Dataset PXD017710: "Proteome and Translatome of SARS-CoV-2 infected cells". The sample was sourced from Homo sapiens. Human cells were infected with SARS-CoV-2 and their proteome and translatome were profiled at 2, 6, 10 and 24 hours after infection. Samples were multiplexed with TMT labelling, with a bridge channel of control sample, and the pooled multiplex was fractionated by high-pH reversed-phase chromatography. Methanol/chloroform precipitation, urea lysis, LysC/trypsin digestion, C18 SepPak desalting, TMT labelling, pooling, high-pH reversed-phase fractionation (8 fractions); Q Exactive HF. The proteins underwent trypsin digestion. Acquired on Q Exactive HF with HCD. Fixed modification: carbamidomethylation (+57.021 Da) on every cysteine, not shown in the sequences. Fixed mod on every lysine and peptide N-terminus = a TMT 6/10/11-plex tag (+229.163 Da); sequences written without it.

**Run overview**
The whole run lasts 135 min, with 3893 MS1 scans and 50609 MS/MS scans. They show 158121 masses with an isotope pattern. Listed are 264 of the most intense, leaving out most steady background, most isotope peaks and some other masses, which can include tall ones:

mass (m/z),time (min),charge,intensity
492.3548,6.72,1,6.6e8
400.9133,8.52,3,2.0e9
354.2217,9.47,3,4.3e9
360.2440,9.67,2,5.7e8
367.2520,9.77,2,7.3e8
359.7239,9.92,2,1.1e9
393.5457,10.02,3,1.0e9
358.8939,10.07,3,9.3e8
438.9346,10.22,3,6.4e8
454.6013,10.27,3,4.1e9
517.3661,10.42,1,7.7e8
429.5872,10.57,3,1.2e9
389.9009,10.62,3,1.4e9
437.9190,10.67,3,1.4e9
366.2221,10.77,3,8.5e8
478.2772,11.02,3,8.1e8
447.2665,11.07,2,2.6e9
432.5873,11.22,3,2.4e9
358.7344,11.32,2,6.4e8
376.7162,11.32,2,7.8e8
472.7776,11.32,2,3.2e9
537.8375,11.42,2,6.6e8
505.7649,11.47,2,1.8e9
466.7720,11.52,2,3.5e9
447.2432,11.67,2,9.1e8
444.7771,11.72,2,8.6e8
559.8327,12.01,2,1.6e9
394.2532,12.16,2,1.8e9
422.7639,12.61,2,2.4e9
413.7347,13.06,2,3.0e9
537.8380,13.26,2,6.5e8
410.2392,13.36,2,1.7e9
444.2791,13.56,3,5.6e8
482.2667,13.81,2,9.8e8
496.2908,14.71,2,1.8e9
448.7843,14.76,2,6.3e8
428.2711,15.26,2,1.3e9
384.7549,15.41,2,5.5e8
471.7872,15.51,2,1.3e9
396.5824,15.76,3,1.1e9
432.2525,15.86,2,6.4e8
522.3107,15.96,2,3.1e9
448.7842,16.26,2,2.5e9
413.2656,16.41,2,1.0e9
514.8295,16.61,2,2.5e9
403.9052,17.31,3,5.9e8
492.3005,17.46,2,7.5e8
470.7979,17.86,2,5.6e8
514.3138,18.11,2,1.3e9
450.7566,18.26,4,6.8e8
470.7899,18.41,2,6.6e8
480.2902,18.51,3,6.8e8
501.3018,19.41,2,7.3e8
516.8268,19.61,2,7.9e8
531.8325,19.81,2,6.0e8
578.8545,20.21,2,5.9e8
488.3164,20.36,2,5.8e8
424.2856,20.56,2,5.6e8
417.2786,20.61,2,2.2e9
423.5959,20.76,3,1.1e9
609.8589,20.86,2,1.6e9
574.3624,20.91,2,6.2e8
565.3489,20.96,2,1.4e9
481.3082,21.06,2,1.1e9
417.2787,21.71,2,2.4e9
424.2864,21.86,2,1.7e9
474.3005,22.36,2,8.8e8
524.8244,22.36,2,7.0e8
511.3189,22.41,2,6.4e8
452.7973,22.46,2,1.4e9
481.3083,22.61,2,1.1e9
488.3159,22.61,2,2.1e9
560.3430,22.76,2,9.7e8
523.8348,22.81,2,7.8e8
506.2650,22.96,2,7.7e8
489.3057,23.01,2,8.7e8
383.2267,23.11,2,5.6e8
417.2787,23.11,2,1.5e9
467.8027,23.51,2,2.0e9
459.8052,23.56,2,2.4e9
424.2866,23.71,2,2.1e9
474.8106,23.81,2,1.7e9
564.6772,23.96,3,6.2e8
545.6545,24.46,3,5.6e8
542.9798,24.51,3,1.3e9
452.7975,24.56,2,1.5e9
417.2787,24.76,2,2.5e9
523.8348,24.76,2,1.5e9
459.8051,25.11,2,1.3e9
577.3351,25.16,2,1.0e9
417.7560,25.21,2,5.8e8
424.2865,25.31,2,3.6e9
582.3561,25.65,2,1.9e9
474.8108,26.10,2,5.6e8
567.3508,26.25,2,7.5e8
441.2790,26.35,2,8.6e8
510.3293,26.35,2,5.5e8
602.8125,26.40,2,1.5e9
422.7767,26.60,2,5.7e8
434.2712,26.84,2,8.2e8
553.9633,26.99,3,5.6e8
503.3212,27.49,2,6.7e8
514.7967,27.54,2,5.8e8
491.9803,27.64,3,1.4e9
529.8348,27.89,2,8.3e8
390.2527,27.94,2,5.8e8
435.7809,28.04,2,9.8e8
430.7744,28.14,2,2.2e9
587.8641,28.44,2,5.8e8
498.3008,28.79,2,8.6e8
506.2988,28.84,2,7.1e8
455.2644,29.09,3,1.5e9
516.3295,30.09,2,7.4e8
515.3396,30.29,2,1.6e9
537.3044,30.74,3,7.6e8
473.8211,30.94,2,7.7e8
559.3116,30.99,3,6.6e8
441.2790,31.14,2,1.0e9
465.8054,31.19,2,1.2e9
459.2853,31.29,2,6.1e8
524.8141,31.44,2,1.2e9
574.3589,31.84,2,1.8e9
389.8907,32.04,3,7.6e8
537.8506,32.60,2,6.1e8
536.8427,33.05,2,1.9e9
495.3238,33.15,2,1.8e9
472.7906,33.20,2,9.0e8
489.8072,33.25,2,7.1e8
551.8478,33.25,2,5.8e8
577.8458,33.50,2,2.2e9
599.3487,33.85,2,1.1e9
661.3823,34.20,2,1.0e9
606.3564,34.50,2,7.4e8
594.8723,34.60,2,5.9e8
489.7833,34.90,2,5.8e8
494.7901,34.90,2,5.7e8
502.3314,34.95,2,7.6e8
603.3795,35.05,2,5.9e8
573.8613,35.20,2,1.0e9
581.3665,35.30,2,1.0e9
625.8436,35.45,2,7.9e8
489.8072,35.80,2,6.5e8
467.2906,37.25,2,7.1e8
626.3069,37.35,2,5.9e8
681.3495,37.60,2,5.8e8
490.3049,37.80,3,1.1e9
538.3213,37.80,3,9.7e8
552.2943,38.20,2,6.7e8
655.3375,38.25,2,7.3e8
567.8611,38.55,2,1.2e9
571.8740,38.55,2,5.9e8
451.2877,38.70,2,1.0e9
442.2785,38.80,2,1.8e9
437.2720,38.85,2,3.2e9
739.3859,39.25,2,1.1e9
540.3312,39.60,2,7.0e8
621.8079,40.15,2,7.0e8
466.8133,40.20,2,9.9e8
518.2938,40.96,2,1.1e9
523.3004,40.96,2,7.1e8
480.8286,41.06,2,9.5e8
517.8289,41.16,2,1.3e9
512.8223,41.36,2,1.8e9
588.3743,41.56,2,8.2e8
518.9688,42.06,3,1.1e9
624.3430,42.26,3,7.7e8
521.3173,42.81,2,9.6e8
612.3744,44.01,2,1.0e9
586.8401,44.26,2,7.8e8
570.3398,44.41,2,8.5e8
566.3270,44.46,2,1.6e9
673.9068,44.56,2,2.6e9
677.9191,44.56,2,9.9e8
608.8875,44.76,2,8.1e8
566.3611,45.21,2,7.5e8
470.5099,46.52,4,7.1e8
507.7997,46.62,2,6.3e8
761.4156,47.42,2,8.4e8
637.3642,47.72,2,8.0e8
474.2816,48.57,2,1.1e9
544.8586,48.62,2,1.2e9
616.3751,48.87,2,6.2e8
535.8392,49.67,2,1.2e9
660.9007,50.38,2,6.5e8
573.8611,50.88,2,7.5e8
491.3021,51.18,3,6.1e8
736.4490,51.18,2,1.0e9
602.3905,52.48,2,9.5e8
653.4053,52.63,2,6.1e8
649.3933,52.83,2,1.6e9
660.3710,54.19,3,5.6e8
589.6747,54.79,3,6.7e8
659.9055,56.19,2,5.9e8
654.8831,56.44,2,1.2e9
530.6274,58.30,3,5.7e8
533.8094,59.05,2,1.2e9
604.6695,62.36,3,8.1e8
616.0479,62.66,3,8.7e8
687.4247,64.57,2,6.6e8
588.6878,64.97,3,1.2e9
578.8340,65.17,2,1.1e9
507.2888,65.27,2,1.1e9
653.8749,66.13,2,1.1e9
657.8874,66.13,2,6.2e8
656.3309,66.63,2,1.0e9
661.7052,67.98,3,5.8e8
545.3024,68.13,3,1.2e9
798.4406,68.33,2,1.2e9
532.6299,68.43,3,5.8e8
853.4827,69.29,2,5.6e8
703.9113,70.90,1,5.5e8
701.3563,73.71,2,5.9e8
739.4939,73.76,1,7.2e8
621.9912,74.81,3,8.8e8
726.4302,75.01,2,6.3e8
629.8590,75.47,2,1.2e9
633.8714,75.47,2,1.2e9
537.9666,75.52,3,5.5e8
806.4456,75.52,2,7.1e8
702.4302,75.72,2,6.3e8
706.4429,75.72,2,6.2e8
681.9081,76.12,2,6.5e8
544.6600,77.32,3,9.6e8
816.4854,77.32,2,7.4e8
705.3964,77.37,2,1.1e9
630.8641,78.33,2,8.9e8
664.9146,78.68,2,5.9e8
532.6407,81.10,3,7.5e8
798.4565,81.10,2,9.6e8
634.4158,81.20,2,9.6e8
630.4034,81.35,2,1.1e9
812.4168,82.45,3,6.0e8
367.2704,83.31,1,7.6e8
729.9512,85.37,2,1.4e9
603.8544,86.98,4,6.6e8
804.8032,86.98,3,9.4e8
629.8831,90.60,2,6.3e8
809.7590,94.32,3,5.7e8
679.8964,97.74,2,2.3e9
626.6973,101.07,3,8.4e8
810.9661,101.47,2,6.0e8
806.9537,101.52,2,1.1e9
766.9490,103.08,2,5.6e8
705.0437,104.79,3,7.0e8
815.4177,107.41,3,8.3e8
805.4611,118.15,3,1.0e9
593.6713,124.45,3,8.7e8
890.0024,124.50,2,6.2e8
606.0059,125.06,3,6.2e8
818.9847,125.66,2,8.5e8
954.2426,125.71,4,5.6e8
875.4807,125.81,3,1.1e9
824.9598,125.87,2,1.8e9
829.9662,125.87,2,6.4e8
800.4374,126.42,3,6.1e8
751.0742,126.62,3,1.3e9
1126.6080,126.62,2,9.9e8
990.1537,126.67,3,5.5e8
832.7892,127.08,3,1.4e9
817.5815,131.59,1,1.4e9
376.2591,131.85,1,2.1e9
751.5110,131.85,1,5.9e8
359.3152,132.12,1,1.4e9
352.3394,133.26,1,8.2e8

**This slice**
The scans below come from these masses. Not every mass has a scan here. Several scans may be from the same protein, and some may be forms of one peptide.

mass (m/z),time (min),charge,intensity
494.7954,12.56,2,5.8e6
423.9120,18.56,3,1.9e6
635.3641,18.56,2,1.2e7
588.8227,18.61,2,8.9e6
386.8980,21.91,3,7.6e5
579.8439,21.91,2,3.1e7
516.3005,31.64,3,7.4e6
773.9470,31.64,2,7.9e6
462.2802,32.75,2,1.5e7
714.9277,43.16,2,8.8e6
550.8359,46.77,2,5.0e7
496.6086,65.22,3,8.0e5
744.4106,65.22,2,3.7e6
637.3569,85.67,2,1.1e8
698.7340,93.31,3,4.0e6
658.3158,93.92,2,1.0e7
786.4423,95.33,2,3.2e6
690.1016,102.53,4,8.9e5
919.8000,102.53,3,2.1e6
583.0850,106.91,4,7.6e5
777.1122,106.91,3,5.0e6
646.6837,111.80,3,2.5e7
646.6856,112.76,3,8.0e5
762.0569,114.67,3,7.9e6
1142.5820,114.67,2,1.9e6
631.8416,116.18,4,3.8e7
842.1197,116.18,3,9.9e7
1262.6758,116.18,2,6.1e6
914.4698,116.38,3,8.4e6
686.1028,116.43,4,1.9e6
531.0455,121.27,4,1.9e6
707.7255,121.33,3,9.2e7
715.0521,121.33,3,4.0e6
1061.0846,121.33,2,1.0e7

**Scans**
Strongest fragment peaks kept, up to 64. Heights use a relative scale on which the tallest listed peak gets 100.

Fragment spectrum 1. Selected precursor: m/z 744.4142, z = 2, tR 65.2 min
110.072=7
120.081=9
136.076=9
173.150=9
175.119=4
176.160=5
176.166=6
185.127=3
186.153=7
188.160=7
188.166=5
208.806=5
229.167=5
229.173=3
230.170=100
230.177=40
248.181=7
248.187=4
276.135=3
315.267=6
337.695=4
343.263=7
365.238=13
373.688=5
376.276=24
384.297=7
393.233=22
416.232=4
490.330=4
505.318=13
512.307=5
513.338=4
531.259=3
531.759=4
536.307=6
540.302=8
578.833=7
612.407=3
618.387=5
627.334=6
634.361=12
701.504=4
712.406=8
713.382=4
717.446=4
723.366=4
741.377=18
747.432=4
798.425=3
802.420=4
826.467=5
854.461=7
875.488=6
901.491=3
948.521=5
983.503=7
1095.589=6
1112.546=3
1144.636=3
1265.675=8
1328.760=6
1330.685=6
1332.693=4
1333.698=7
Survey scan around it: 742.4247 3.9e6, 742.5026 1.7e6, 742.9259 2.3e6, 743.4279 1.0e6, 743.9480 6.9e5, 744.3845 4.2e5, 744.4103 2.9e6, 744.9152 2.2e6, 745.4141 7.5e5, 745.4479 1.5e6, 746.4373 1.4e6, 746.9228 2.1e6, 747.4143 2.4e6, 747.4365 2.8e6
Identified fragments:
  376.276 y1 +K
  505.318 y2 +E
  634.361 y3 +E
  948.521 y6 +SNI
  1095.589 y7 +F
  393.233 b1 +Y
  540.302 b2 +F
  627.334 b3 +S
  741.377 b4 +N
  854.461 b5 +I
  983.503 b6 +E
  1112.546 b7 +E
  723.366 b4-18
  365.238 a1
  512.307 a2
  713.382 a4
  826.467 a5
  120.081 imm F
  136.076 imm Y
  230.170 whole tag
Peptide candidates:
- YFSNIEEK (confidence 99%)
Source protein: Iron-sulfur cluster co-chaperone protein HscB (HSCB, Q8IWL3)

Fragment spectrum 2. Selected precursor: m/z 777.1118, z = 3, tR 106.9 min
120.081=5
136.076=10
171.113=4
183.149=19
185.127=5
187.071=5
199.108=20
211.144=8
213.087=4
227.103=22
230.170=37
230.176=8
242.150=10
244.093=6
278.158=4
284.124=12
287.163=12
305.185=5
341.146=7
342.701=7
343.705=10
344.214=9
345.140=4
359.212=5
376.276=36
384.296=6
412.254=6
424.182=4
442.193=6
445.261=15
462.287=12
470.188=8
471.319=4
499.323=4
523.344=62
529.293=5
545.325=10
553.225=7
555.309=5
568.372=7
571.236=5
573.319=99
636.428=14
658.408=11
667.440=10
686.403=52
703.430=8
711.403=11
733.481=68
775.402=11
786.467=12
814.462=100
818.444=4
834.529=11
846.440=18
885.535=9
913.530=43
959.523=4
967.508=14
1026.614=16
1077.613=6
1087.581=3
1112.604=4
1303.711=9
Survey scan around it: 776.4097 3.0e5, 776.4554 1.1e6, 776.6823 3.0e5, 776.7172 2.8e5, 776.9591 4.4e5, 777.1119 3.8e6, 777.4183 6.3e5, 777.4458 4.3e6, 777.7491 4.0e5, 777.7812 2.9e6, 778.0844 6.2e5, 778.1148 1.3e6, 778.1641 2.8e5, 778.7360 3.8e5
Identified fragments:
  376.276 y1 +K
  523.344 y2 +F
  636.428 y3 +I
  733.481 y4 +P
  834.529 y5 +T
  1077.613 y8 +GGE
  1303.711 y10 +PE
  344.214 b1 +N
  445.261 b2 +T
  573.319 b3 +Q
  686.403 b4 +I
  814.462 b5 +Q
  913.530 b6 +V
  1026.614 b7 +L
  555.309 b3-18
  545.325 a3
  658.408 a4
  786.467 a5
  885.535 a6
  171.113 int TP-28
  183.149 int LP-28
  187.071 int EG
  199.108 int TP
  211.144 int LP
  227.103 int PE
  242.150 int QI
  244.093 int EGG
  284.124 int PEG
  341.146 int PEGG
  345.140 int GGET
  470.188 int PEGGE
  571.236 int PEGGET
  120.081 imm F
  230.170 whole tag
Peptide candidates:
- NTQIQVLPEGGETPIFK (confidence 99%)
Source protein: Scinderin (SCIN, Q9Y6U3)

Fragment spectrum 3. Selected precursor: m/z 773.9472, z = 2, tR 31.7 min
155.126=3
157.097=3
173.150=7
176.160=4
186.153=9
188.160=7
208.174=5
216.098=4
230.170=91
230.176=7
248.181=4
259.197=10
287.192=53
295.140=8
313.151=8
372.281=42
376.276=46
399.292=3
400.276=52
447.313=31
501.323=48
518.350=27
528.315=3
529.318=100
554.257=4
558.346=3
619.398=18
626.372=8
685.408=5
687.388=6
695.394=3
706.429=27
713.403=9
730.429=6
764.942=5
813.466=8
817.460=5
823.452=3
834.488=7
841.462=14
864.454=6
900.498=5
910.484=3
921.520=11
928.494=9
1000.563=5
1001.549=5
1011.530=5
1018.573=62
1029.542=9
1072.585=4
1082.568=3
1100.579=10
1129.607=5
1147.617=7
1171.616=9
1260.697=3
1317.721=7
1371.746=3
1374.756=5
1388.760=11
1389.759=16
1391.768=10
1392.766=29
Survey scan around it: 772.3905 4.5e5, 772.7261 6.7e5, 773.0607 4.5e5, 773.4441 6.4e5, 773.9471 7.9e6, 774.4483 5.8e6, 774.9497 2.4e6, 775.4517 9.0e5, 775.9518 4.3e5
Identified fragments:
  376.276 y1 +K
  447.313 y2 +A
  518.350 y3 +A
  619.398 y4 +T
  706.429 y5 +S
  834.488 y6 +Q
  921.520 y7 +S
  1018.573 y8 +P
  1147.617 y9 +E
  1260.697 y10 +L
  287.192 b1 +G
  400.276 b2 +L
  529.318 b3 +E
  626.372 b4 +P
  713.403 b5 +S
  841.462 b6 +Q
  928.494 b7 +S
  1029.542 b8 +T
  1100.579 b9 +A
  1171.616 b10 +A
  817.460 y6-17
  1000.563 y8-18
  1001.549 y8-17
  1129.607 y9-18
  695.394 b5-18
  823.452 b6-18
  910.484 b7-18
  1011.530 b8-18
  1082.568 b9-18
  259.197 a1
  372.281 a2
  501.323 a3
  685.408 a5
  813.466 a6
  900.498 a7
  1072.585 a9
  764.942 parent-18^2+
  216.098 int SQ
  295.140 int PSQ-18
  313.151 int PSQ
  230.170 whole tag
Peptide candidates:
- GLEPSQSTAAK (confidence 99%)
Source protein: ATP-dependent RNA helicase DDX24 (DDX24, Q9GZR7)

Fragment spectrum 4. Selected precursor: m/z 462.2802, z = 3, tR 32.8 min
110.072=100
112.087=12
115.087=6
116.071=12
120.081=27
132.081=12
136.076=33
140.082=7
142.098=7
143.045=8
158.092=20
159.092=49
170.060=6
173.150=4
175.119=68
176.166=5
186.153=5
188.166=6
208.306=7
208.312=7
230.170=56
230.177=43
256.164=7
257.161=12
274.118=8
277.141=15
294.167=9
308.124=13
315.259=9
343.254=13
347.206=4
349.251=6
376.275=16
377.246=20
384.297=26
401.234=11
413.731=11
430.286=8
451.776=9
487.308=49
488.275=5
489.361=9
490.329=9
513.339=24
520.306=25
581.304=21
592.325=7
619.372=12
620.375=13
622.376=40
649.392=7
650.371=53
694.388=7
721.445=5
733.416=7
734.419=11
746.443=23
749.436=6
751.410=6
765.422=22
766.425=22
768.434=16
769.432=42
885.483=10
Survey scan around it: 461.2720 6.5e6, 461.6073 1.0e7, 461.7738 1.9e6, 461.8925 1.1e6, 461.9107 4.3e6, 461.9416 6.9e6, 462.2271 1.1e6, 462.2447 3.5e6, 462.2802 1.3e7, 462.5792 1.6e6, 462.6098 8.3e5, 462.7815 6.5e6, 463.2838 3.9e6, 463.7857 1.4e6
Identified fragments: none
Peptide candidates: unknown

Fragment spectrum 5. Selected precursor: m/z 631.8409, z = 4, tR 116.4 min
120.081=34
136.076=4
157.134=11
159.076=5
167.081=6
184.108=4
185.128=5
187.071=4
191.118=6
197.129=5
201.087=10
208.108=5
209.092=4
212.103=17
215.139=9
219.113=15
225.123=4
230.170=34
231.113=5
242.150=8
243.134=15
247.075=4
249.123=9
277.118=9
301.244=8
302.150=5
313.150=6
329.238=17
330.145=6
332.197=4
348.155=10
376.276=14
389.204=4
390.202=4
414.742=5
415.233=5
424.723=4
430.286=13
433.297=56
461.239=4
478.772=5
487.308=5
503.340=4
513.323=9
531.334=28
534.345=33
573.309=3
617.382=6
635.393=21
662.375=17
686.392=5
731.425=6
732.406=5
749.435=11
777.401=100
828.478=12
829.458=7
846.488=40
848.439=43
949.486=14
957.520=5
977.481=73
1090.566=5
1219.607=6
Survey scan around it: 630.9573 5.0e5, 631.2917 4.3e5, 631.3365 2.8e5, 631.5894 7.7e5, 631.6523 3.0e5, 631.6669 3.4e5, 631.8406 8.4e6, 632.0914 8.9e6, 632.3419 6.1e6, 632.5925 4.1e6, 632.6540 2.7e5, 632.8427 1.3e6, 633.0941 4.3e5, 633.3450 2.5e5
Identified fragments:
  376.276 y1 +K
  433.297 y2 +G
  534.345 y3 +T
  635.393 y4 +T
  749.435 y5 +N
  846.488 y6 +P
  329.238 b1 +V
  430.286 b2 +T
  531.334 b3 +T
  662.375 b4 +M
  777.401 b5 +D
  848.439 b6 +A
  977.481 b7 +E
  1090.566 b8 +L
  1219.607 b9 +E
  617.382 y4-18
  731.425 y5-18
  732.406 y5-17
  828.478 y6-18
  829.458 y6-17
  414.742 y6-18^2+
  415.233 y6-17^2+
  957.520 y7-17
  478.772 y7-18^2+
  513.323 b3-18
  301.244 a1
  503.340 a3
  949.486 a7
  157.134 int AI-28
  159.076 int TG
  184.108 int PN-28
  185.128 int AI
  187.071 int DA
  191.118 int FA-28
  201.087 int AE
  212.103 int PN
  215.139 int EL-28
  219.113 int FA
  225.123 int EL-18
  242.150 int IQ
  243.134 int EL
  247.075 int MD
  249.123 int EF-28
  277.118 int EF
  313.150 int PNT
  330.145 int EFA-18
  332.197 int FAI
  348.155 int EFA
  390.202 int LEF
  461.239 int LEFA
  120.081 imm F
  230.170 whole tag
Peptide candidates:
- VTTMDAELEFAIQPNTTGK (confidence 99%)
Source protein: Radixin (RDX, P35241) (or a close relative)

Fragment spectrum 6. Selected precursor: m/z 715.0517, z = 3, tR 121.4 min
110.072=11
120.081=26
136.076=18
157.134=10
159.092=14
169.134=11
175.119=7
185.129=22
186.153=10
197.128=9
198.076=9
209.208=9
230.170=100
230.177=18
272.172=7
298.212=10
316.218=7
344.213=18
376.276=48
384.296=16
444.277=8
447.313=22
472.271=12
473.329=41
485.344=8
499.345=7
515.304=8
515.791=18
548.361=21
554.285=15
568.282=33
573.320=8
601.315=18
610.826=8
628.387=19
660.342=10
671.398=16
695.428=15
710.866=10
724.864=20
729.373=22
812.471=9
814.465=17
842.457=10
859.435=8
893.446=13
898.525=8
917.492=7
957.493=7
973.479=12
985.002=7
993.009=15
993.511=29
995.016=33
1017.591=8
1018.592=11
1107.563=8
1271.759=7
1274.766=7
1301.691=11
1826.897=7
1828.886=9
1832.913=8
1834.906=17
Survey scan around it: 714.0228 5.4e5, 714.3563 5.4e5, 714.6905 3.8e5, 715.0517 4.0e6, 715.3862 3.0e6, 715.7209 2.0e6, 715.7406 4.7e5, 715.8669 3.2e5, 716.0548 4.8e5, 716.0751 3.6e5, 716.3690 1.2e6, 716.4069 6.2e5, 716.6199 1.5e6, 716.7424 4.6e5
Identified fragments: none
Peptide candidates: no reliable match

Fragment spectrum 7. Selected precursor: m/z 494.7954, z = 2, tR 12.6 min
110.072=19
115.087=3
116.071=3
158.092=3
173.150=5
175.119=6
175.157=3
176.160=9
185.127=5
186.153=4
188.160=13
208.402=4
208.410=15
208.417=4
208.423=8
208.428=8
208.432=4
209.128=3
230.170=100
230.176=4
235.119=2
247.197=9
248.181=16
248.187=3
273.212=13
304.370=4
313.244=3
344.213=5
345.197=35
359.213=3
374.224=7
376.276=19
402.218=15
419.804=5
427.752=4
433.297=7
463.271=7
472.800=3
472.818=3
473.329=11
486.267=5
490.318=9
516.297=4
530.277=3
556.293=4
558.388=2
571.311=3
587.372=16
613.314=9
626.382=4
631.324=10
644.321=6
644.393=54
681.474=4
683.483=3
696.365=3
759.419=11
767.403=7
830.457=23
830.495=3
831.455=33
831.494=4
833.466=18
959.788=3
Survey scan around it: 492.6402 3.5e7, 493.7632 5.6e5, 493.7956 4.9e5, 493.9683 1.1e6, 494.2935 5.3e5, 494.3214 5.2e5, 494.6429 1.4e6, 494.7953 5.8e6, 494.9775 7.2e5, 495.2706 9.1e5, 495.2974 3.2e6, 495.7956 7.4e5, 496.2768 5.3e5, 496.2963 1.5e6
Identified fragments: none
Peptide candidates: not identified

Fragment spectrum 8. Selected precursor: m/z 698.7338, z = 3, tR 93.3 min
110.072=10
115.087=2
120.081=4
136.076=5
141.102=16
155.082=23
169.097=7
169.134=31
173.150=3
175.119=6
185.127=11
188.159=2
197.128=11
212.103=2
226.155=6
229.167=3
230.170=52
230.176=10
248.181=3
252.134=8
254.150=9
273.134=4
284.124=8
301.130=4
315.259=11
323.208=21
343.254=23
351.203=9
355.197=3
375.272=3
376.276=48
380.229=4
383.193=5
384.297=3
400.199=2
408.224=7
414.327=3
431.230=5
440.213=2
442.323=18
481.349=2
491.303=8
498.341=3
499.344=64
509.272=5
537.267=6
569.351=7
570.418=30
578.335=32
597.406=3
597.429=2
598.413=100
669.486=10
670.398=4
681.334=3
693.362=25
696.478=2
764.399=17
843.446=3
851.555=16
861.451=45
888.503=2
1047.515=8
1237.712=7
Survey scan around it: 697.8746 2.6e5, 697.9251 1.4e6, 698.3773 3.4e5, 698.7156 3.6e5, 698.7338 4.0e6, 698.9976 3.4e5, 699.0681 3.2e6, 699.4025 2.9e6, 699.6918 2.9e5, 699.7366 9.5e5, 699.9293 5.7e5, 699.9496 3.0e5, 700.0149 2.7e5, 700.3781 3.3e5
Identified fragments:
  376.276 y1 +K
  491.303 y2 +D
  578.335 y3 +S
  693.362 y4 +D
  764.399 y5 +A
  861.451 y6 +P
  431.230 y6^2+
  1047.515 y8 +GE
  343.254 b1 +L
  442.323 b2 +V
  499.344 b3 +G
  598.413 b4 +V
  851.555 b7 +VPG
  843.446 y6-18
  315.259 a1
  414.327 a2
  570.418 a4
  141.102 int PA-28
  155.082 int PG
  169.097 int PA
  169.134 int VP-28
  197.128 int VP
  252.134 int PGP
  254.150 int VPG
  284.124 int GEP
  351.203 int VPGP
  383.193 int PVGE
  408.224 int PGPVG
  537.267 int PGPVGE
  230.170 whole tag
Peptide candidates:
- LVGVVPGPVGEPADSDK (confidence 99%)
Source protein: Probable cysteine--tRNA ligase, mitochondrial (CARS2, Q9HA77)

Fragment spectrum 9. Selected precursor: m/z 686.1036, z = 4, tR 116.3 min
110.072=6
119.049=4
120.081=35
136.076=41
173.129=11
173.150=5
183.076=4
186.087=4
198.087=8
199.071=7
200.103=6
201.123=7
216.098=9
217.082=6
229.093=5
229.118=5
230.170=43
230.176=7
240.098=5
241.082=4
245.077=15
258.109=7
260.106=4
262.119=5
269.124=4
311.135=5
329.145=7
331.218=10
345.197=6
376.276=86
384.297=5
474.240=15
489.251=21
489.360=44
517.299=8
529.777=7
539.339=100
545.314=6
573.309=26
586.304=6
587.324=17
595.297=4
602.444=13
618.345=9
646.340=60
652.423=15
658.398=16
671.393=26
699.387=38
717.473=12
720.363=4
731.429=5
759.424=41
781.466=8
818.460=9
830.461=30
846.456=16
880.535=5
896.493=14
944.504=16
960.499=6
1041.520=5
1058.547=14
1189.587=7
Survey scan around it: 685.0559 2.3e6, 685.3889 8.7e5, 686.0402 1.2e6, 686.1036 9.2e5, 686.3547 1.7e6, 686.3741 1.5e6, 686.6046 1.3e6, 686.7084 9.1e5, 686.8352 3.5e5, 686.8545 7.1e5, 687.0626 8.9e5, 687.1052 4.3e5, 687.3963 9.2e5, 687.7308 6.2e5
Identified fragments:
  376.276 y1 +K
  539.339 y2 +Y
  652.423 y3 +I
  781.466 y4 +E
  896.493 y5 +D
  331.218 b1 +T
  517.299 b2 +W
  646.340 b3 +E
  759.424 b4 +L
  830.461 b5 +A
  944.504 b6 +N
  1058.547 b7 +N
  1189.587 b8 +M
  1041.520 b7-17
  618.345 a3
  731.429 a4
  173.129 int SI-28
  186.087 int AN
  198.087 int QS-18
  200.103 int AQ
  201.123 int SI
  216.098 int QS
  217.082 int DE-28
  229.093 int NN
  229.118 int ID
  240.098 int QE-18
  245.077 int DE
  258.109 int QE
  260.106 int MQ
  311.135 int QEA-18
  329.145 int QEA
  136.076 imm Y
  230.170 whole tag
Peptide candidates:
- TWELANNMQEAQSIDEIYK (confidence 99%)
Source protein: COP9 signalosome complex subunit 5 (COPS5, Q92905)
Looks chimeric with: DSGPLFNTDYDILK [z=3] - b3 489.251, y2 489.360, b4 586.304, y3 602.444, b5 699.387, y4 717.473, b6 846.456, y5 880.535, b7 960.499

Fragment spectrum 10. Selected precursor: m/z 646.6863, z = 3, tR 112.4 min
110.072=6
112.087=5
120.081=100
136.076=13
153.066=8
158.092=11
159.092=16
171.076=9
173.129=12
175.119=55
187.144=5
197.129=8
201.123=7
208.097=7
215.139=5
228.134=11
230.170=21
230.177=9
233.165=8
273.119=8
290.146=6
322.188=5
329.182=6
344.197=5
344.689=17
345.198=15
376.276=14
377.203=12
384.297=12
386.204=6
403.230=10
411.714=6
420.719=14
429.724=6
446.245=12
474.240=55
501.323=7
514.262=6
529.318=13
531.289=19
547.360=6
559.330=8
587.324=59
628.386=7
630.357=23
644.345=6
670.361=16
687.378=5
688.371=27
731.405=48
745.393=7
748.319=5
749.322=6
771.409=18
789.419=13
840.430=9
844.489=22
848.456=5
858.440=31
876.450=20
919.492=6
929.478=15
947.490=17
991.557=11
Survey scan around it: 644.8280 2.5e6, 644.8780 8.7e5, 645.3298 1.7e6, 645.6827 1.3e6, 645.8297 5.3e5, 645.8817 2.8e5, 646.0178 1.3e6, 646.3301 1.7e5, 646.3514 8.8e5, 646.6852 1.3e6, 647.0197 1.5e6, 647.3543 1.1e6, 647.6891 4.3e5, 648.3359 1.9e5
Identified fragments:
  175.119 y1 +R
  290.146 y2 +D
  403.230 y3 +L
  531.289 y4 +Q
  630.357 y5 +V
  731.405 y6 +T
  844.489 y7 +L
  991.557 y8 +F
  345.198 b1 +D
  474.240 b2 +E
  587.324 b3 +L
  688.371 b4 +T
  789.419 b5 +T
  876.450 b6 +S
  947.490 b7 +A
  158.092 y1-17
  273.119 y2-17
  386.204 y3-17
  514.262 y4-17
  670.361 b4-18
  771.409 b5-18
  858.440 b6-18
  929.478 b7-18
  446.245 a2
  559.330 a3
  848.456 a6
  919.492 a7
  173.129 int TV-28
  187.144 int LT-28
  197.129 int LT-18
  201.123 int TV
  215.139 int LT
  228.134 int VQ
  329.182 int TVQ
  112.087 imm R-17
  120.081 imm F
  230.170 whole tag
Peptide candidates:
- DELTTSAFLTVQLDR (confidence 99%)
Source protein: Scinderin (SCIN, Q9Y6U3)

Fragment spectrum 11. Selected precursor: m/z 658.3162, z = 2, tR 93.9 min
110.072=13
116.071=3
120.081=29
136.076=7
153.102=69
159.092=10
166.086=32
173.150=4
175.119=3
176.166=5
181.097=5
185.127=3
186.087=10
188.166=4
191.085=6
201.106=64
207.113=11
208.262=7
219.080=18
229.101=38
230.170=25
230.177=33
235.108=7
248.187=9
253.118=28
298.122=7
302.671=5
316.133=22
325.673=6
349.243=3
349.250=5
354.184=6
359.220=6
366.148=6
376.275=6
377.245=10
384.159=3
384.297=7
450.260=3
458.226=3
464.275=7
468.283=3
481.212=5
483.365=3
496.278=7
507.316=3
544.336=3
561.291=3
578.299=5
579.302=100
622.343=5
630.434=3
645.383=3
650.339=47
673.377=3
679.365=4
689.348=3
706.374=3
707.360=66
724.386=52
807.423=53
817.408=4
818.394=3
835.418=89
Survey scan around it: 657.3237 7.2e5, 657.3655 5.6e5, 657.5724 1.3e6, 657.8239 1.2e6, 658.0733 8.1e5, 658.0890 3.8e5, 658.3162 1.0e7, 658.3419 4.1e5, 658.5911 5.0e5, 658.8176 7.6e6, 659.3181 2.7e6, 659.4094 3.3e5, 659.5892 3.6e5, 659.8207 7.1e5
Identified fragments:
  166.086 y1 +F
  253.118 y2 +S
  384.159 y3 +M
  481.212 y4 +P
  377.245 b1 +F
  464.275 b2 +S
  579.302 b3 +D
  650.339 b4 +A
  707.360 b5 +G
  835.418 b6 +Q
  235.108 y2-18
  366.148 y3-18
  561.291 b3-18
  689.348 b5-18
  817.408 b6-18
  818.394 b6-17
  349.243 a1
  622.343 a4
  679.365 a5
  807.423 a6
  186.087 int GQ
  191.085 int MS-28
  201.106 int PM-28
  219.080 int MS
  229.101 int PM
  298.122 int PMS-18
  316.133 int PMS
  120.081 imm F
  230.170 whole tag
Peptide candidates:
- FSDAGQPMSF (confidence 99%)
Source protein: Nucleosome assembly protein 1-like 1 (NAP1L1, P55209)

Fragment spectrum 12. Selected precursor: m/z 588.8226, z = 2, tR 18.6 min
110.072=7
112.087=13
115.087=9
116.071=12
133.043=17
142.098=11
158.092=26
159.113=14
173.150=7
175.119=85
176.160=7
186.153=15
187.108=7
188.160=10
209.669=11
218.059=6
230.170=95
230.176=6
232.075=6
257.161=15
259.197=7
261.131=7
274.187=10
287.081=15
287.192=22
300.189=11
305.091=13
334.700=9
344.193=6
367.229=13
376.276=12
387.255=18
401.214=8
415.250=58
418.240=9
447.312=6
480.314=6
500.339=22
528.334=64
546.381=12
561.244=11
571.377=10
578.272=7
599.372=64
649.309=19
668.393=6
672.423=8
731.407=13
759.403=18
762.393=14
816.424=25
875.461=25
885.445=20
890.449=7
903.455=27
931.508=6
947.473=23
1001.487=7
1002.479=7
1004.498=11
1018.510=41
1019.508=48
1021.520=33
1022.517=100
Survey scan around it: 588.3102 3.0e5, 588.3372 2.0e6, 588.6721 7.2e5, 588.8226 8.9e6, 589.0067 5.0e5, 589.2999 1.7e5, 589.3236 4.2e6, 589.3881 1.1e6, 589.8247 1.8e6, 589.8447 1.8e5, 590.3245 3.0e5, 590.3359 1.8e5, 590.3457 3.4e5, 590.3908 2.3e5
Identified fragments:
  175.119 y1 +R
  274.187 y2 +V
  418.240 y4 +GS
  578.272 y5 +C
  649.309 y6 +A
  762.393 y7 +L
  890.449 y8 +Q
  287.192 b1 +G
  415.250 b2 +Q
  528.334 b3 +L
  599.372 b4 +A
  759.403 b5 +C
  816.424 b6 +G
  903.455 b7 +S
  158.092 y1-17
  257.161 y2-17
  344.193 y3-17
  401.214 y4-17
  561.244 y5-17
  885.445 b7-18
  259.197 a1
  387.255 a2
  500.339 a3
  571.377 a4
  731.407 a5
  875.461 a7
  159.113 int SV-28
  187.108 int SV
  218.059 int CG
  232.075 int AC
  287.081 int CGS-18
  305.091 int CGS
  112.087 imm R-17
  133.043 imm C(cam)
  230.170 whole tag
Peptide candidates:
- GQLACGSVR (confidence 99%)
Source protein: Probable cysteine--tRNA ligase, mitochondrial (CARS2, Q9HA77)

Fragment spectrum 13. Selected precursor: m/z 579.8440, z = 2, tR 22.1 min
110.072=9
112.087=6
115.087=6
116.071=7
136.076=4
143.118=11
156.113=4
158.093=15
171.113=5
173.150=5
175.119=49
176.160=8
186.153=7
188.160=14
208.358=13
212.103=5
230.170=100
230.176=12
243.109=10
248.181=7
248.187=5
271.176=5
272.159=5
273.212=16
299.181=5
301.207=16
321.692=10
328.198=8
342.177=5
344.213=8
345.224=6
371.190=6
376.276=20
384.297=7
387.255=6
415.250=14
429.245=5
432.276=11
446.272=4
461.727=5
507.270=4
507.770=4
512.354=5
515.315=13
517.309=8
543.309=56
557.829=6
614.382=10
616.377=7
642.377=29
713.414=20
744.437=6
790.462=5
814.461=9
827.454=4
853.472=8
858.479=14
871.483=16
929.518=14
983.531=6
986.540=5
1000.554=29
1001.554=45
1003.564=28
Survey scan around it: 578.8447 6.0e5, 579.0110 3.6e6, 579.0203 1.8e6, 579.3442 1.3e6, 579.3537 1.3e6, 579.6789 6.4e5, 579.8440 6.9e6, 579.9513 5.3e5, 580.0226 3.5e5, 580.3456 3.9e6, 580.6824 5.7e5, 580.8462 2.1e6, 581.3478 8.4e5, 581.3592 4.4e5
Identified fragments:
  175.119 y1 +R
  345.224 y3 +GI
  446.272 y4 +T
  517.309 y5 +A
  616.377 y6 +V
  744.437 y7 +Q
  858.479 y8 +N
  301.207 b1 +A
  415.250 b2 +N
  543.309 b3 +Q
  642.377 b4 +V
  713.414 b5 +A
  814.461 b6 +T
  871.483 b7 +G
  158.093 y1-17
  271.176 y2-17
  328.198 y3-17
  429.245 y4-17
  853.472 b7-18
  273.212 a1
  387.255 a2
  515.315 a3
  614.382 a4
  143.118 int VA-28
  171.113 int VA
  243.109 int NQ
  272.159 int VAT
  342.177 int NQV
  112.087 imm R-17
  230.170 whole tag
Peptide candidates:
- ANQVATGIR (confidence 99%)
Source protein: Scinderin (SCIN, Q9Y6U3)

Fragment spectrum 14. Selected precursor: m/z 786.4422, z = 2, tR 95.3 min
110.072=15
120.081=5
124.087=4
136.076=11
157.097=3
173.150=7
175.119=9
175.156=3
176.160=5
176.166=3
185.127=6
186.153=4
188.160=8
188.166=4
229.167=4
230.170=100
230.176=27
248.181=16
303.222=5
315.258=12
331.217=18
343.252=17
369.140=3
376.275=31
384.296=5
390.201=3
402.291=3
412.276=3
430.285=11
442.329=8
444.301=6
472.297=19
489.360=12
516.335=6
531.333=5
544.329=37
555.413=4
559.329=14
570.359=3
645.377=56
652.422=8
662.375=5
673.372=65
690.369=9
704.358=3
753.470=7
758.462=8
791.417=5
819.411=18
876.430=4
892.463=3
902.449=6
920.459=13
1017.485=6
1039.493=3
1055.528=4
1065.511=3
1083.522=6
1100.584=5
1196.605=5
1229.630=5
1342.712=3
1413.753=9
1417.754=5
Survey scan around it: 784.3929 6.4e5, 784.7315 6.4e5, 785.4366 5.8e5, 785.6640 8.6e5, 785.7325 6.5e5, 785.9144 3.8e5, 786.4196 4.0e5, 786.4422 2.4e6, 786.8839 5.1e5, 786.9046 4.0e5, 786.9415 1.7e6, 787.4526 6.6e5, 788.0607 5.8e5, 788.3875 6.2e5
Identified fragments:
  376.275 y1 +K
  489.360 y2 +L
  652.422 y3 +Y
  753.470 y4 +T
  1100.584 y7 +SME
  1229.630 y8 +E
  343.252 b1 +L
  472.297 b2 +E
  559.329 b3 +S
  690.369 b4 +M
  819.411 b5 +E
  920.459 b6 +T
  1083.522 b7 +Y
  1196.605 b8 +L
  902.449 b6-18
  1065.511 b7-18
  315.258 a1
  444.301 a2
  531.333 a3
  662.375 a4
  791.417 a5
  892.463 a6
  1055.528 a7
  136.076 imm Y
  230.170 whole tag
Peptide candidates:
- LESMETYLK (confidence 99%)
Source protein: Iron-responsive element-binding protein 2 (IREB2, P48200)

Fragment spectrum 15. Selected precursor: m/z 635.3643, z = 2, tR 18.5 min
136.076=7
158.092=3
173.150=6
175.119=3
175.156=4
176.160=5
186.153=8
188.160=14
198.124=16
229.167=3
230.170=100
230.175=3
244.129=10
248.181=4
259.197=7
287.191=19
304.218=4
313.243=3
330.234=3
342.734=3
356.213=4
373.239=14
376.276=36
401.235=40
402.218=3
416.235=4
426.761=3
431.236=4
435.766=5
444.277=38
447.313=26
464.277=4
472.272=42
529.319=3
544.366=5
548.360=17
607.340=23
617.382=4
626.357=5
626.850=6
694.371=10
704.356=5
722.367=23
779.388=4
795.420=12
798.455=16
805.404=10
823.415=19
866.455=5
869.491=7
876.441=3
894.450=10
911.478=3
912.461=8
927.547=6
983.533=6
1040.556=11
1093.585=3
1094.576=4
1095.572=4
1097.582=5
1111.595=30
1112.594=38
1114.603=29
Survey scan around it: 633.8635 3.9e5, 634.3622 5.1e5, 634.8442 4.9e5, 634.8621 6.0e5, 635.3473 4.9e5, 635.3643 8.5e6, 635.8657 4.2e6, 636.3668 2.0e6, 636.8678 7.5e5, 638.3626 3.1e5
Identified fragments:
  376.276 y1 +K
  447.313 y2 +A
  548.360 y3 +T
  798.455 y5 +YS
  869.491 y6 +A
  983.533 y7 +N
  287.191 b1 +G
  401.235 b2 +N
  472.272 b3 +A
  722.367 b5 +YS
  823.415 b6 +T
  894.450 b7 +A
  617.382 y4-18
  704.356 b5-18
  805.404 b6-18
  876.441 b7-18
  259.197 a1
  373.239 a2
  444.277 a3
  694.371 a5
  795.420 a6
  866.455 a7
  626.357 parent-18^2+
  626.850 parent-17^2+
  136.076 imm Y
  230.170 whole tag
Peptide candidates:
- GNAYSTAK (confidence 99%)
Source protein: Probable cysteine--tRNA ligase, mitochondrial (CARS2, Q9HA77)

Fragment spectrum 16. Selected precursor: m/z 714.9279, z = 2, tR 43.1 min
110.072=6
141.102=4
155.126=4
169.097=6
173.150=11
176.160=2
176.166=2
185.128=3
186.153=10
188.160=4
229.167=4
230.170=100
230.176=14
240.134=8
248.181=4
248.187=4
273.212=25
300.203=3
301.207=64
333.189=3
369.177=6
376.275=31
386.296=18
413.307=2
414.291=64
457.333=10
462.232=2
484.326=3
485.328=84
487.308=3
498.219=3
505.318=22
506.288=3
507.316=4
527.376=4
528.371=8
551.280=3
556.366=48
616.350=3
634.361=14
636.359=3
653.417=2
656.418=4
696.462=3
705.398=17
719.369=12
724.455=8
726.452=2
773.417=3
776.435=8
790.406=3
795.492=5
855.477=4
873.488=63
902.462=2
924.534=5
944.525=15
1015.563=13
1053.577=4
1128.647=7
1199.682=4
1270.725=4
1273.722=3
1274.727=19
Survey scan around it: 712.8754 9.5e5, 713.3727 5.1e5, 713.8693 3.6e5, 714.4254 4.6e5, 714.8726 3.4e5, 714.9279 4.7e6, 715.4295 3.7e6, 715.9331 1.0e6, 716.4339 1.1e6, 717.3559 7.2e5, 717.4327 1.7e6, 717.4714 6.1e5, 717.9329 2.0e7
Identified fragments:
  376.275 y1 +K
  505.318 y2 +E
  634.361 y3 +E
  705.398 y4 +A
  776.435 y5 +A
  873.488 y6 +P
  944.525 y7 +A
  1015.563 y8 +A
  1128.647 y9 +L
  301.207 b1 +A
  414.291 b2 +L
  485.328 b3 +A
  556.366 b4 +A
  653.417 b5 +P
  724.455 b6 +A
  795.492 b7 +A
  924.534 b8 +E
  1053.577 b9 +E
  487.308 y2-18
  616.350 y3-18
  855.477 y6-18
  273.212 a1
  386.296 a2
  457.333 a3
  528.371 a4
  696.462 a6
  141.102 int AP-28
  169.097 int AP
  185.128 int LA
  240.134 int AAP
  369.177 int PAAE
  498.219 int PAAEE
  230.170 whole tag
Peptide candidates:
- ALAAPAAEEK (confidence 99%)
Source protein: Large neutral amino acids transporter small subunit 1 (SLC7A5, Q01650)

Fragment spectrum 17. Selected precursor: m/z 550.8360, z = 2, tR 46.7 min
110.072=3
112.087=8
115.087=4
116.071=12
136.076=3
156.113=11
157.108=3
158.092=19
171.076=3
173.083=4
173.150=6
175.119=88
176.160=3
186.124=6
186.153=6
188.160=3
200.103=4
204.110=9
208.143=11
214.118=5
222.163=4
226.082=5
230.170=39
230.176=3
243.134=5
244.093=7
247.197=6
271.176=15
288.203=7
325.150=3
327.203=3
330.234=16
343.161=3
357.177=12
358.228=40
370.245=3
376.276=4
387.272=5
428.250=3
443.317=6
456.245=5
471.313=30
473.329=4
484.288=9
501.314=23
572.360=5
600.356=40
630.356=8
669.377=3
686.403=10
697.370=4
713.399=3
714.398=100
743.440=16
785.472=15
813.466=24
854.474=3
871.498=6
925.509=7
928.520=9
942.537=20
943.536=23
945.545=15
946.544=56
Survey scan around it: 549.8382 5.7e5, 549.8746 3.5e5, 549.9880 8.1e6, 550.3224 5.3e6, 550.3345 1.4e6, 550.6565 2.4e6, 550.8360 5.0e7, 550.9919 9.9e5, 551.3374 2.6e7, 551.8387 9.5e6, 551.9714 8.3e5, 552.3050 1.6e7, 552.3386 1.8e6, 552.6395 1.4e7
Identified fragments:
  175.119 y1 +R
  288.203 y2 +L
  387.272 y3 +V
  501.314 y4 +N
  630.356 y5 +E
  743.440 y6 +I
  358.228 b1 +Q
  471.313 b2 +I
  600.356 b3 +E
  714.398 b4 +N
  813.466 b5 +V
  157.108 y1-18
  158.092 y1-17
  271.176 y2-17
  370.245 y3-17
  484.288 y4-17
  697.370 b4-17
  330.234 a1
  443.317 a2
  572.360 a3
  686.403 a4
  785.472 a5
  186.124 int NV-28
  214.118 int NV
  226.082 int EN-18
  243.134 int IE
  244.093 int EN
  325.150 int ENV-18
  327.203 int NVL
  343.161 int ENV
  357.177 int IEN
  456.245 int IENV
  112.087 imm R-17
  230.170 whole tag
Peptide candidates:
- QIENVLR (confidence 99%)
Source protein: Eukaryotic translation initiation factor 2 subunit 2 (EIF2S2, P20042)

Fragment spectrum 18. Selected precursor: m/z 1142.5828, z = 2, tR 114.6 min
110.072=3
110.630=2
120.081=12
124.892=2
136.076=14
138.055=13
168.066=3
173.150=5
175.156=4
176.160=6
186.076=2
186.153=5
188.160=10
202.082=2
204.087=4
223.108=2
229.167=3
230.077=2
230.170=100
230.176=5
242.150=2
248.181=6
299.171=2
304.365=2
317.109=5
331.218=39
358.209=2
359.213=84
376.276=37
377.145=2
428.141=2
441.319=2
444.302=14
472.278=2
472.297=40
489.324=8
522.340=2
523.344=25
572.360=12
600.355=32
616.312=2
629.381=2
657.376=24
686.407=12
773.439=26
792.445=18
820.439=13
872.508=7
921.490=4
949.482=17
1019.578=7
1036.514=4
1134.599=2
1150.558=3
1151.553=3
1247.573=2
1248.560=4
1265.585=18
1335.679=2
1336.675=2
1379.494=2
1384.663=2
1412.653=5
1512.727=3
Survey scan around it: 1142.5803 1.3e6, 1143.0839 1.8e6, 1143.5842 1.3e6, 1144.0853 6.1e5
Identified fragments:
  376.276 y1 +K
  523.344 y2 +F
  686.407 y3 +Y
  773.439 y4 +S
  872.508 y5 +V
  1019.578 y6 +F
  1134.599 y7 +D
  1335.679 y9 +SN
  359.213 b1 +E
  472.297 b2 +L
  600.355 b3 +Q
  657.376 b4 +G
  820.439 b5 +Y
  949.482 b6 +E
  1036.514 b7 +S
  1150.558 b8 +N
  1265.585 b9 +D
  1412.653 b10 +F
  616.312 y8-17^2+
  1247.573 b9-18
  1248.560 b9-17
  331.218 a1
  444.302 a2
  572.360 a3
  629.381 a4
  792.445 a5
  921.490 a6
  1384.663 a10
  202.082 int SN
  230.077 int ND
  242.150 int LQ
  299.171 int LQG
  317.109 int SND
  377.145 int NDF
  120.081 imm F
  136.076 imm Y
  230.170 whole tag
  1151.553 b8 M+1
  1336.675 y9 M+1
Peptide candidates:
- ELQGYESNDFVSYFK (confidence 99%)
Source protein: Scinderin (SCIN, Q9Y6U3)

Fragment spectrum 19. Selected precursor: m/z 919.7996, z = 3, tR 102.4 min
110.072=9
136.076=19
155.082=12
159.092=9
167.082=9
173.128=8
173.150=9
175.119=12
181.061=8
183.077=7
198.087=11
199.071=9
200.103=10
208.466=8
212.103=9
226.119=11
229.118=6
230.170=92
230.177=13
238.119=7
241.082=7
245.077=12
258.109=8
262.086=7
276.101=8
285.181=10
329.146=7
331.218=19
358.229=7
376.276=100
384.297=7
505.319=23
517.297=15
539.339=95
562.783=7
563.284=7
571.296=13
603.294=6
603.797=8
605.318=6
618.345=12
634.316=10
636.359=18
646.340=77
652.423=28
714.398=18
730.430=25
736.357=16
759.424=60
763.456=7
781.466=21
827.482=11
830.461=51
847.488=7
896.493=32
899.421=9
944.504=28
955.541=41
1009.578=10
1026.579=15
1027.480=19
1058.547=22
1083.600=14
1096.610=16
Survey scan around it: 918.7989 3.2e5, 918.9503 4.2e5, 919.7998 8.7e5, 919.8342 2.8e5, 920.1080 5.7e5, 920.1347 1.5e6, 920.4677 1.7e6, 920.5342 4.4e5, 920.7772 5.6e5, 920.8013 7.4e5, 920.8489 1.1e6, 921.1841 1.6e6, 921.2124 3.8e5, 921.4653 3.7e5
Relative to scan 9, the neutral mass is about 15.99 Da heavier. Recurring here: scan 9's b5, b6, b7, y1, y2, y3, y4 and y5.
Identified fragments:
  376.276 y1 +K
  539.339 y2 +Y
  652.423 y3 +I
  781.466 y4 +E
  896.493 y5 +D
  1009.578 y6 +I
  1096.610 y7 +S
  331.218 b1 +T
  517.297 b2 +W
  646.340 b3 +E
  759.424 b4 +L
  830.461 b5 +A
  944.504 b6 +N
  1058.547 b7 +N
  763.456 y4-18
  618.345 a3
  200.103 int AQ
  229.118 int ID
  245.077 int DE
  258.109 int QE
  262.086 int NM[Oxidation]
  276.101 int M[Oxidation]Q
  329.146 int QEA
  136.076 imm Y
  159.092 imm W
  230.170 whole tag
Peptide candidates:
- TWELANNM[Oxidation]QEAQSIDEIYK (confidence 99%)
Source protein: COP9 signalosome complex subunit 5 (COPS5, Q92905)

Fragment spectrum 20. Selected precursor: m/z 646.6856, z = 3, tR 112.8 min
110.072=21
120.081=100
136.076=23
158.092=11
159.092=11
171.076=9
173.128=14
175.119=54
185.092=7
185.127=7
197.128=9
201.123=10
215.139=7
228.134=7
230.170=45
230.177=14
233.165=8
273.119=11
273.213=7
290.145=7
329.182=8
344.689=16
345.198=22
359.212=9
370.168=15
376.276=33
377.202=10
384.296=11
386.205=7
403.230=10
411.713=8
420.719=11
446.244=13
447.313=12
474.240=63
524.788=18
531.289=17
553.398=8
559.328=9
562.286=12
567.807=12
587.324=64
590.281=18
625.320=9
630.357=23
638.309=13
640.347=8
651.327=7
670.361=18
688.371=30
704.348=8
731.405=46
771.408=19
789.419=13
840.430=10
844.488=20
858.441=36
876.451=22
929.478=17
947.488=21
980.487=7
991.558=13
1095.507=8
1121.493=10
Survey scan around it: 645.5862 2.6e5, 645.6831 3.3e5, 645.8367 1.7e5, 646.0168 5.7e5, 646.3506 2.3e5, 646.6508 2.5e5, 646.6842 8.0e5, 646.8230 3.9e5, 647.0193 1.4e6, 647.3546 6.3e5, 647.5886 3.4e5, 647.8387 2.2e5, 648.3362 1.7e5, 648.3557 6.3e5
Same precursor as scan 10 and at about the same time. The peaks in common include that scan's y1, y2, y3, y4, y5, y6, y7 and y8.
Identified fragments:
  175.119 y1 +R
  290.145 y2 +D
  403.230 y3 +L
  531.289 y4 +Q
  630.357 y5 +V
  731.405 y6 +T
  844.488 y7 +L
  991.558 y8 +F
  345.198 b1 +D
  474.240 b2 +E
  587.324 b3 +L
  688.371 b4 +T
  789.419 b5 +T
  876.451 b6 +S
  947.488 b7 +A
  158.092 y1-17
  273.119 y2-17
  386.205 y3-17
  670.361 b4-18
  771.408 b5-18
  858.441 b6-18
  929.478 b7-18
  446.244 a2
  559.328 a3
  173.128 int TV-28
  197.128 int LT-18
  201.123 int TV
  215.139 int LT
  228.134 int VQ
  329.182 int TVQ
  120.081 imm F
  230.170 whole tag
Peptide candidates:
- DELTTSAFLTVQLDR (confidence 99%)
Source protein: Scinderin (SCIN, Q9Y6U3)

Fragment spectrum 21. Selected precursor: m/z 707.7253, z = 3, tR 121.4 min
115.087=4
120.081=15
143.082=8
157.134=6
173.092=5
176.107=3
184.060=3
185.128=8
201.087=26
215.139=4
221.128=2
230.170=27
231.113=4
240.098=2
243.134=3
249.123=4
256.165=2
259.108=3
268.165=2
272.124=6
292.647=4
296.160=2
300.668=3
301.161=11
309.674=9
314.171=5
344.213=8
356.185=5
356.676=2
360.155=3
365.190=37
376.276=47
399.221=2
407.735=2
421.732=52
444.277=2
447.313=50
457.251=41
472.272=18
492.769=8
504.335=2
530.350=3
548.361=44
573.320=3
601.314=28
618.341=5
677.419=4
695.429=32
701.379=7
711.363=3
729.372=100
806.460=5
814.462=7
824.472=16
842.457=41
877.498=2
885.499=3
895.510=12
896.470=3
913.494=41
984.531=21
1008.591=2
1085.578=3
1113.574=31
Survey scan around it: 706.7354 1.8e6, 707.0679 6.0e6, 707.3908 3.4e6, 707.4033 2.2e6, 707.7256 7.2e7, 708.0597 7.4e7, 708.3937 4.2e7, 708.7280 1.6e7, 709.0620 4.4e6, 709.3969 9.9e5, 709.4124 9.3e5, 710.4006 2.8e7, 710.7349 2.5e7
Identified fragments:
  376.276 y1 +K
  447.313 y2 +A
  548.361 y3 +T
  695.429 y4 +F
  824.472 y5 +E
  895.510 y6 +A
  1008.591 y7 +L
  344.213 b1 +N
  472.272 b2 +Q
  601.314 b3 +E
  729.372 b4 +Q
  842.457 b5 +L
  913.494 b6 +A
  984.531 b7 +A
  1113.574 b8 +E
  530.350 y3-18
  677.419 y4-18
  806.460 y5-18
  877.498 y6-18
  711.363 b4-18
  896.470 b6-17
  444.277 a2
  573.320 a3
  701.379 a4
  814.462 a5
  885.499 a6
  1085.578 a8
  115.087 int AA-28
  143.082 int AA
  157.134 int LA-28
  173.092 int TA
  185.128 int LA
  201.087 int AE
  215.139 int EL-28
  221.128 int FT-28
  231.113 int FT-18
  243.134 int EL
  249.123 int FT
  256.165 int LAA
  272.124 int AAE
  296.160 int AEL-18
  314.171 int AEL
  120.081 imm F
  230.170 whole tag
Peptide candidates:
- NQEQLAAELAEFTAK (confidence 99%)
Source protein: Radixin (RDX, P35241)

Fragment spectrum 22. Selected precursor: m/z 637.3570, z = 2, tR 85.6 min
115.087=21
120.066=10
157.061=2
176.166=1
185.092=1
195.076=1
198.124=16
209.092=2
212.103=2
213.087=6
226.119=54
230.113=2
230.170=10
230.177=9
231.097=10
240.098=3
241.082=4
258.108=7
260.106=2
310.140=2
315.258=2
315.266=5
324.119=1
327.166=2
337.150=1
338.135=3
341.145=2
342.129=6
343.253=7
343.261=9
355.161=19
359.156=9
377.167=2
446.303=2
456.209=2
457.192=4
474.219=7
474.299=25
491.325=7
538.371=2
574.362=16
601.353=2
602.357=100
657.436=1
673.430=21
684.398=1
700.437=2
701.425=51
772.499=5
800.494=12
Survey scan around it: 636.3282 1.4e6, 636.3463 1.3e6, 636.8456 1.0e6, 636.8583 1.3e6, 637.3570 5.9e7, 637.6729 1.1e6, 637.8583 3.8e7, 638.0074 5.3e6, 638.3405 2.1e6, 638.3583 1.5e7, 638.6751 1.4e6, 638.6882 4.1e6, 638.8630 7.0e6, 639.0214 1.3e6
Identified fragments:
  120.066 y1 +T
  377.167 y3 +QE
  474.219 y4 +P
  343.253 b1 +L
  474.299 b2 +M
  602.357 b3 +Q
  701.425 b4 +V
  800.494 b5 +V
  231.097 y2-18
  359.156 y3-18
  456.209 y4-18
  457.192 y4-17
  684.398 b4-17
  315.258 a1
  446.303 a2
  574.362 a3
  673.430 a4
  772.499 a5
  198.124 int PQ-28
  226.119 int PQ
  230.113 int QE-28
  240.098 int QE-18
  258.108 int QE
  260.106 int MQ
  337.150 int PQE-18
  355.161 int PQE
  230.170 whole tag
Peptide candidates:
- LMQVVPQET (confidence 99%)
Source protein: Large neutral amino acids transporter small subunit 1 (SLC7A5, Q01650)

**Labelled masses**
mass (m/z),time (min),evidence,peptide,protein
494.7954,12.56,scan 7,unassigned,-
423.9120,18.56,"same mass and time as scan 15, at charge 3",GNAYSTAK,CARS2
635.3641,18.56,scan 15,GNAYSTAK,CARS2
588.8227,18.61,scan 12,GQLACGSVR,CARS2
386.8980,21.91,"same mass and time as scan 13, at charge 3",ANQVATGIR,SCIN
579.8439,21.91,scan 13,ANQVATGIR,SCIN
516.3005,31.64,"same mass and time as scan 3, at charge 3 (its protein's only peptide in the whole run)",GLEPSQSTAAK,DDX24 (rests on one peptide)
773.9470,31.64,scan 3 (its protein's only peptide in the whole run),GLEPSQSTAAK,DDX24 (rests on one peptide)
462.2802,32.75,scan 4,unassigned,-
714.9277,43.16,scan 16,ALAAPAAEEK,SLC7A5
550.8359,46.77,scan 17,QIENVLR,EIF2S2
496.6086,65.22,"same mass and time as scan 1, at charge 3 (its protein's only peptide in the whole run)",YFSNIEEK,HSCB (rests on one peptide)
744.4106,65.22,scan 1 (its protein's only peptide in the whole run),YFSNIEEK,HSCB (rests on one peptide)
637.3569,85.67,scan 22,LMQVVPQET,SLC7A5
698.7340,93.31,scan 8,LVGVVPGPVGEPADSDK,CARS2
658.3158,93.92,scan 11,FSDAGQPMSF,NAP1L1
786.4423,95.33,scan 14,LESMETYLK,IREB2
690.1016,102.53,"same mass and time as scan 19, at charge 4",TWELANNM[Oxidation]QEAQSIDEIYK,COPS5
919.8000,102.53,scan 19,TWELANNM[Oxidation]QEAQSIDEIYK,COPS5
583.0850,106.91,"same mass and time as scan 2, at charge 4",NTQIQVLPEGGETPIFK,SCIN
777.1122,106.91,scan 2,NTQIQVLPEGGETPIFK,SCIN
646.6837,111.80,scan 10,DELTTSAFLTVQLDR,SCIN
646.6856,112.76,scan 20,DELTTSAFLTVQLDR,SCIN
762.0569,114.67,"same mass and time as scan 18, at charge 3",ELQGYESNDFVSYFK,SCIN
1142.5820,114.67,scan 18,ELQGYESNDFVSYFK,SCIN
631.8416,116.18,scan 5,VTTMDAELEFAIQPNTTGK,RDX (or a close relative)
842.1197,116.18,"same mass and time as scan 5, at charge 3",VTTMDAELEFAIQPNTTGK,RDX (or a close relative)
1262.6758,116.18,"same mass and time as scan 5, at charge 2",VTTMDAELEFAIQPNTTGK,RDX (or a close relative)
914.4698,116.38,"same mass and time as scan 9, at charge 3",TWELANNMQEAQSIDEIYK,COPS5
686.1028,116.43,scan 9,TWELANNMQEAQSIDEIYK,COPS5
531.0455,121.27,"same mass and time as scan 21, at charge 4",NQEQLAAELAEFTAK,RDX
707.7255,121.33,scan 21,NQEQLAAELAEFTAK,RDX
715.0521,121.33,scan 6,unassigned,-
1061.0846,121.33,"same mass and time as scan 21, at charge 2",NQEQLAAELAEFTAK,RDX

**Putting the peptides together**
- Scans 2, 10, 13, 18 and 20: 4 peptides of Scinderin (SCIN, Q9Y6U3). These scans cover residues 98-112, 190-198, 325-341 and 448-462 of its 715 residues.
- Scans 5 and 21: 2 peptides of Radixin (RDX, P35241). These scans cover residues 9-27 and 413-427 of its 583 residues. 1 of the peptides could also come from a close relative.
- Scans 8, 12 and 15: 3 peptides of Probable cysteine--tRNA ligase, mitochondrial (CARS2, Q9HA77). These scans cover residues 183-190, 207-223 and 383-391 of its 564 residues.
- Scans 16 and 22: 2 peptides of Large neutral amino acids transporter small subunit 1 (SLC7A5, Q01650). These scans cover residues 10-19 and 499-507 of its 507 residues.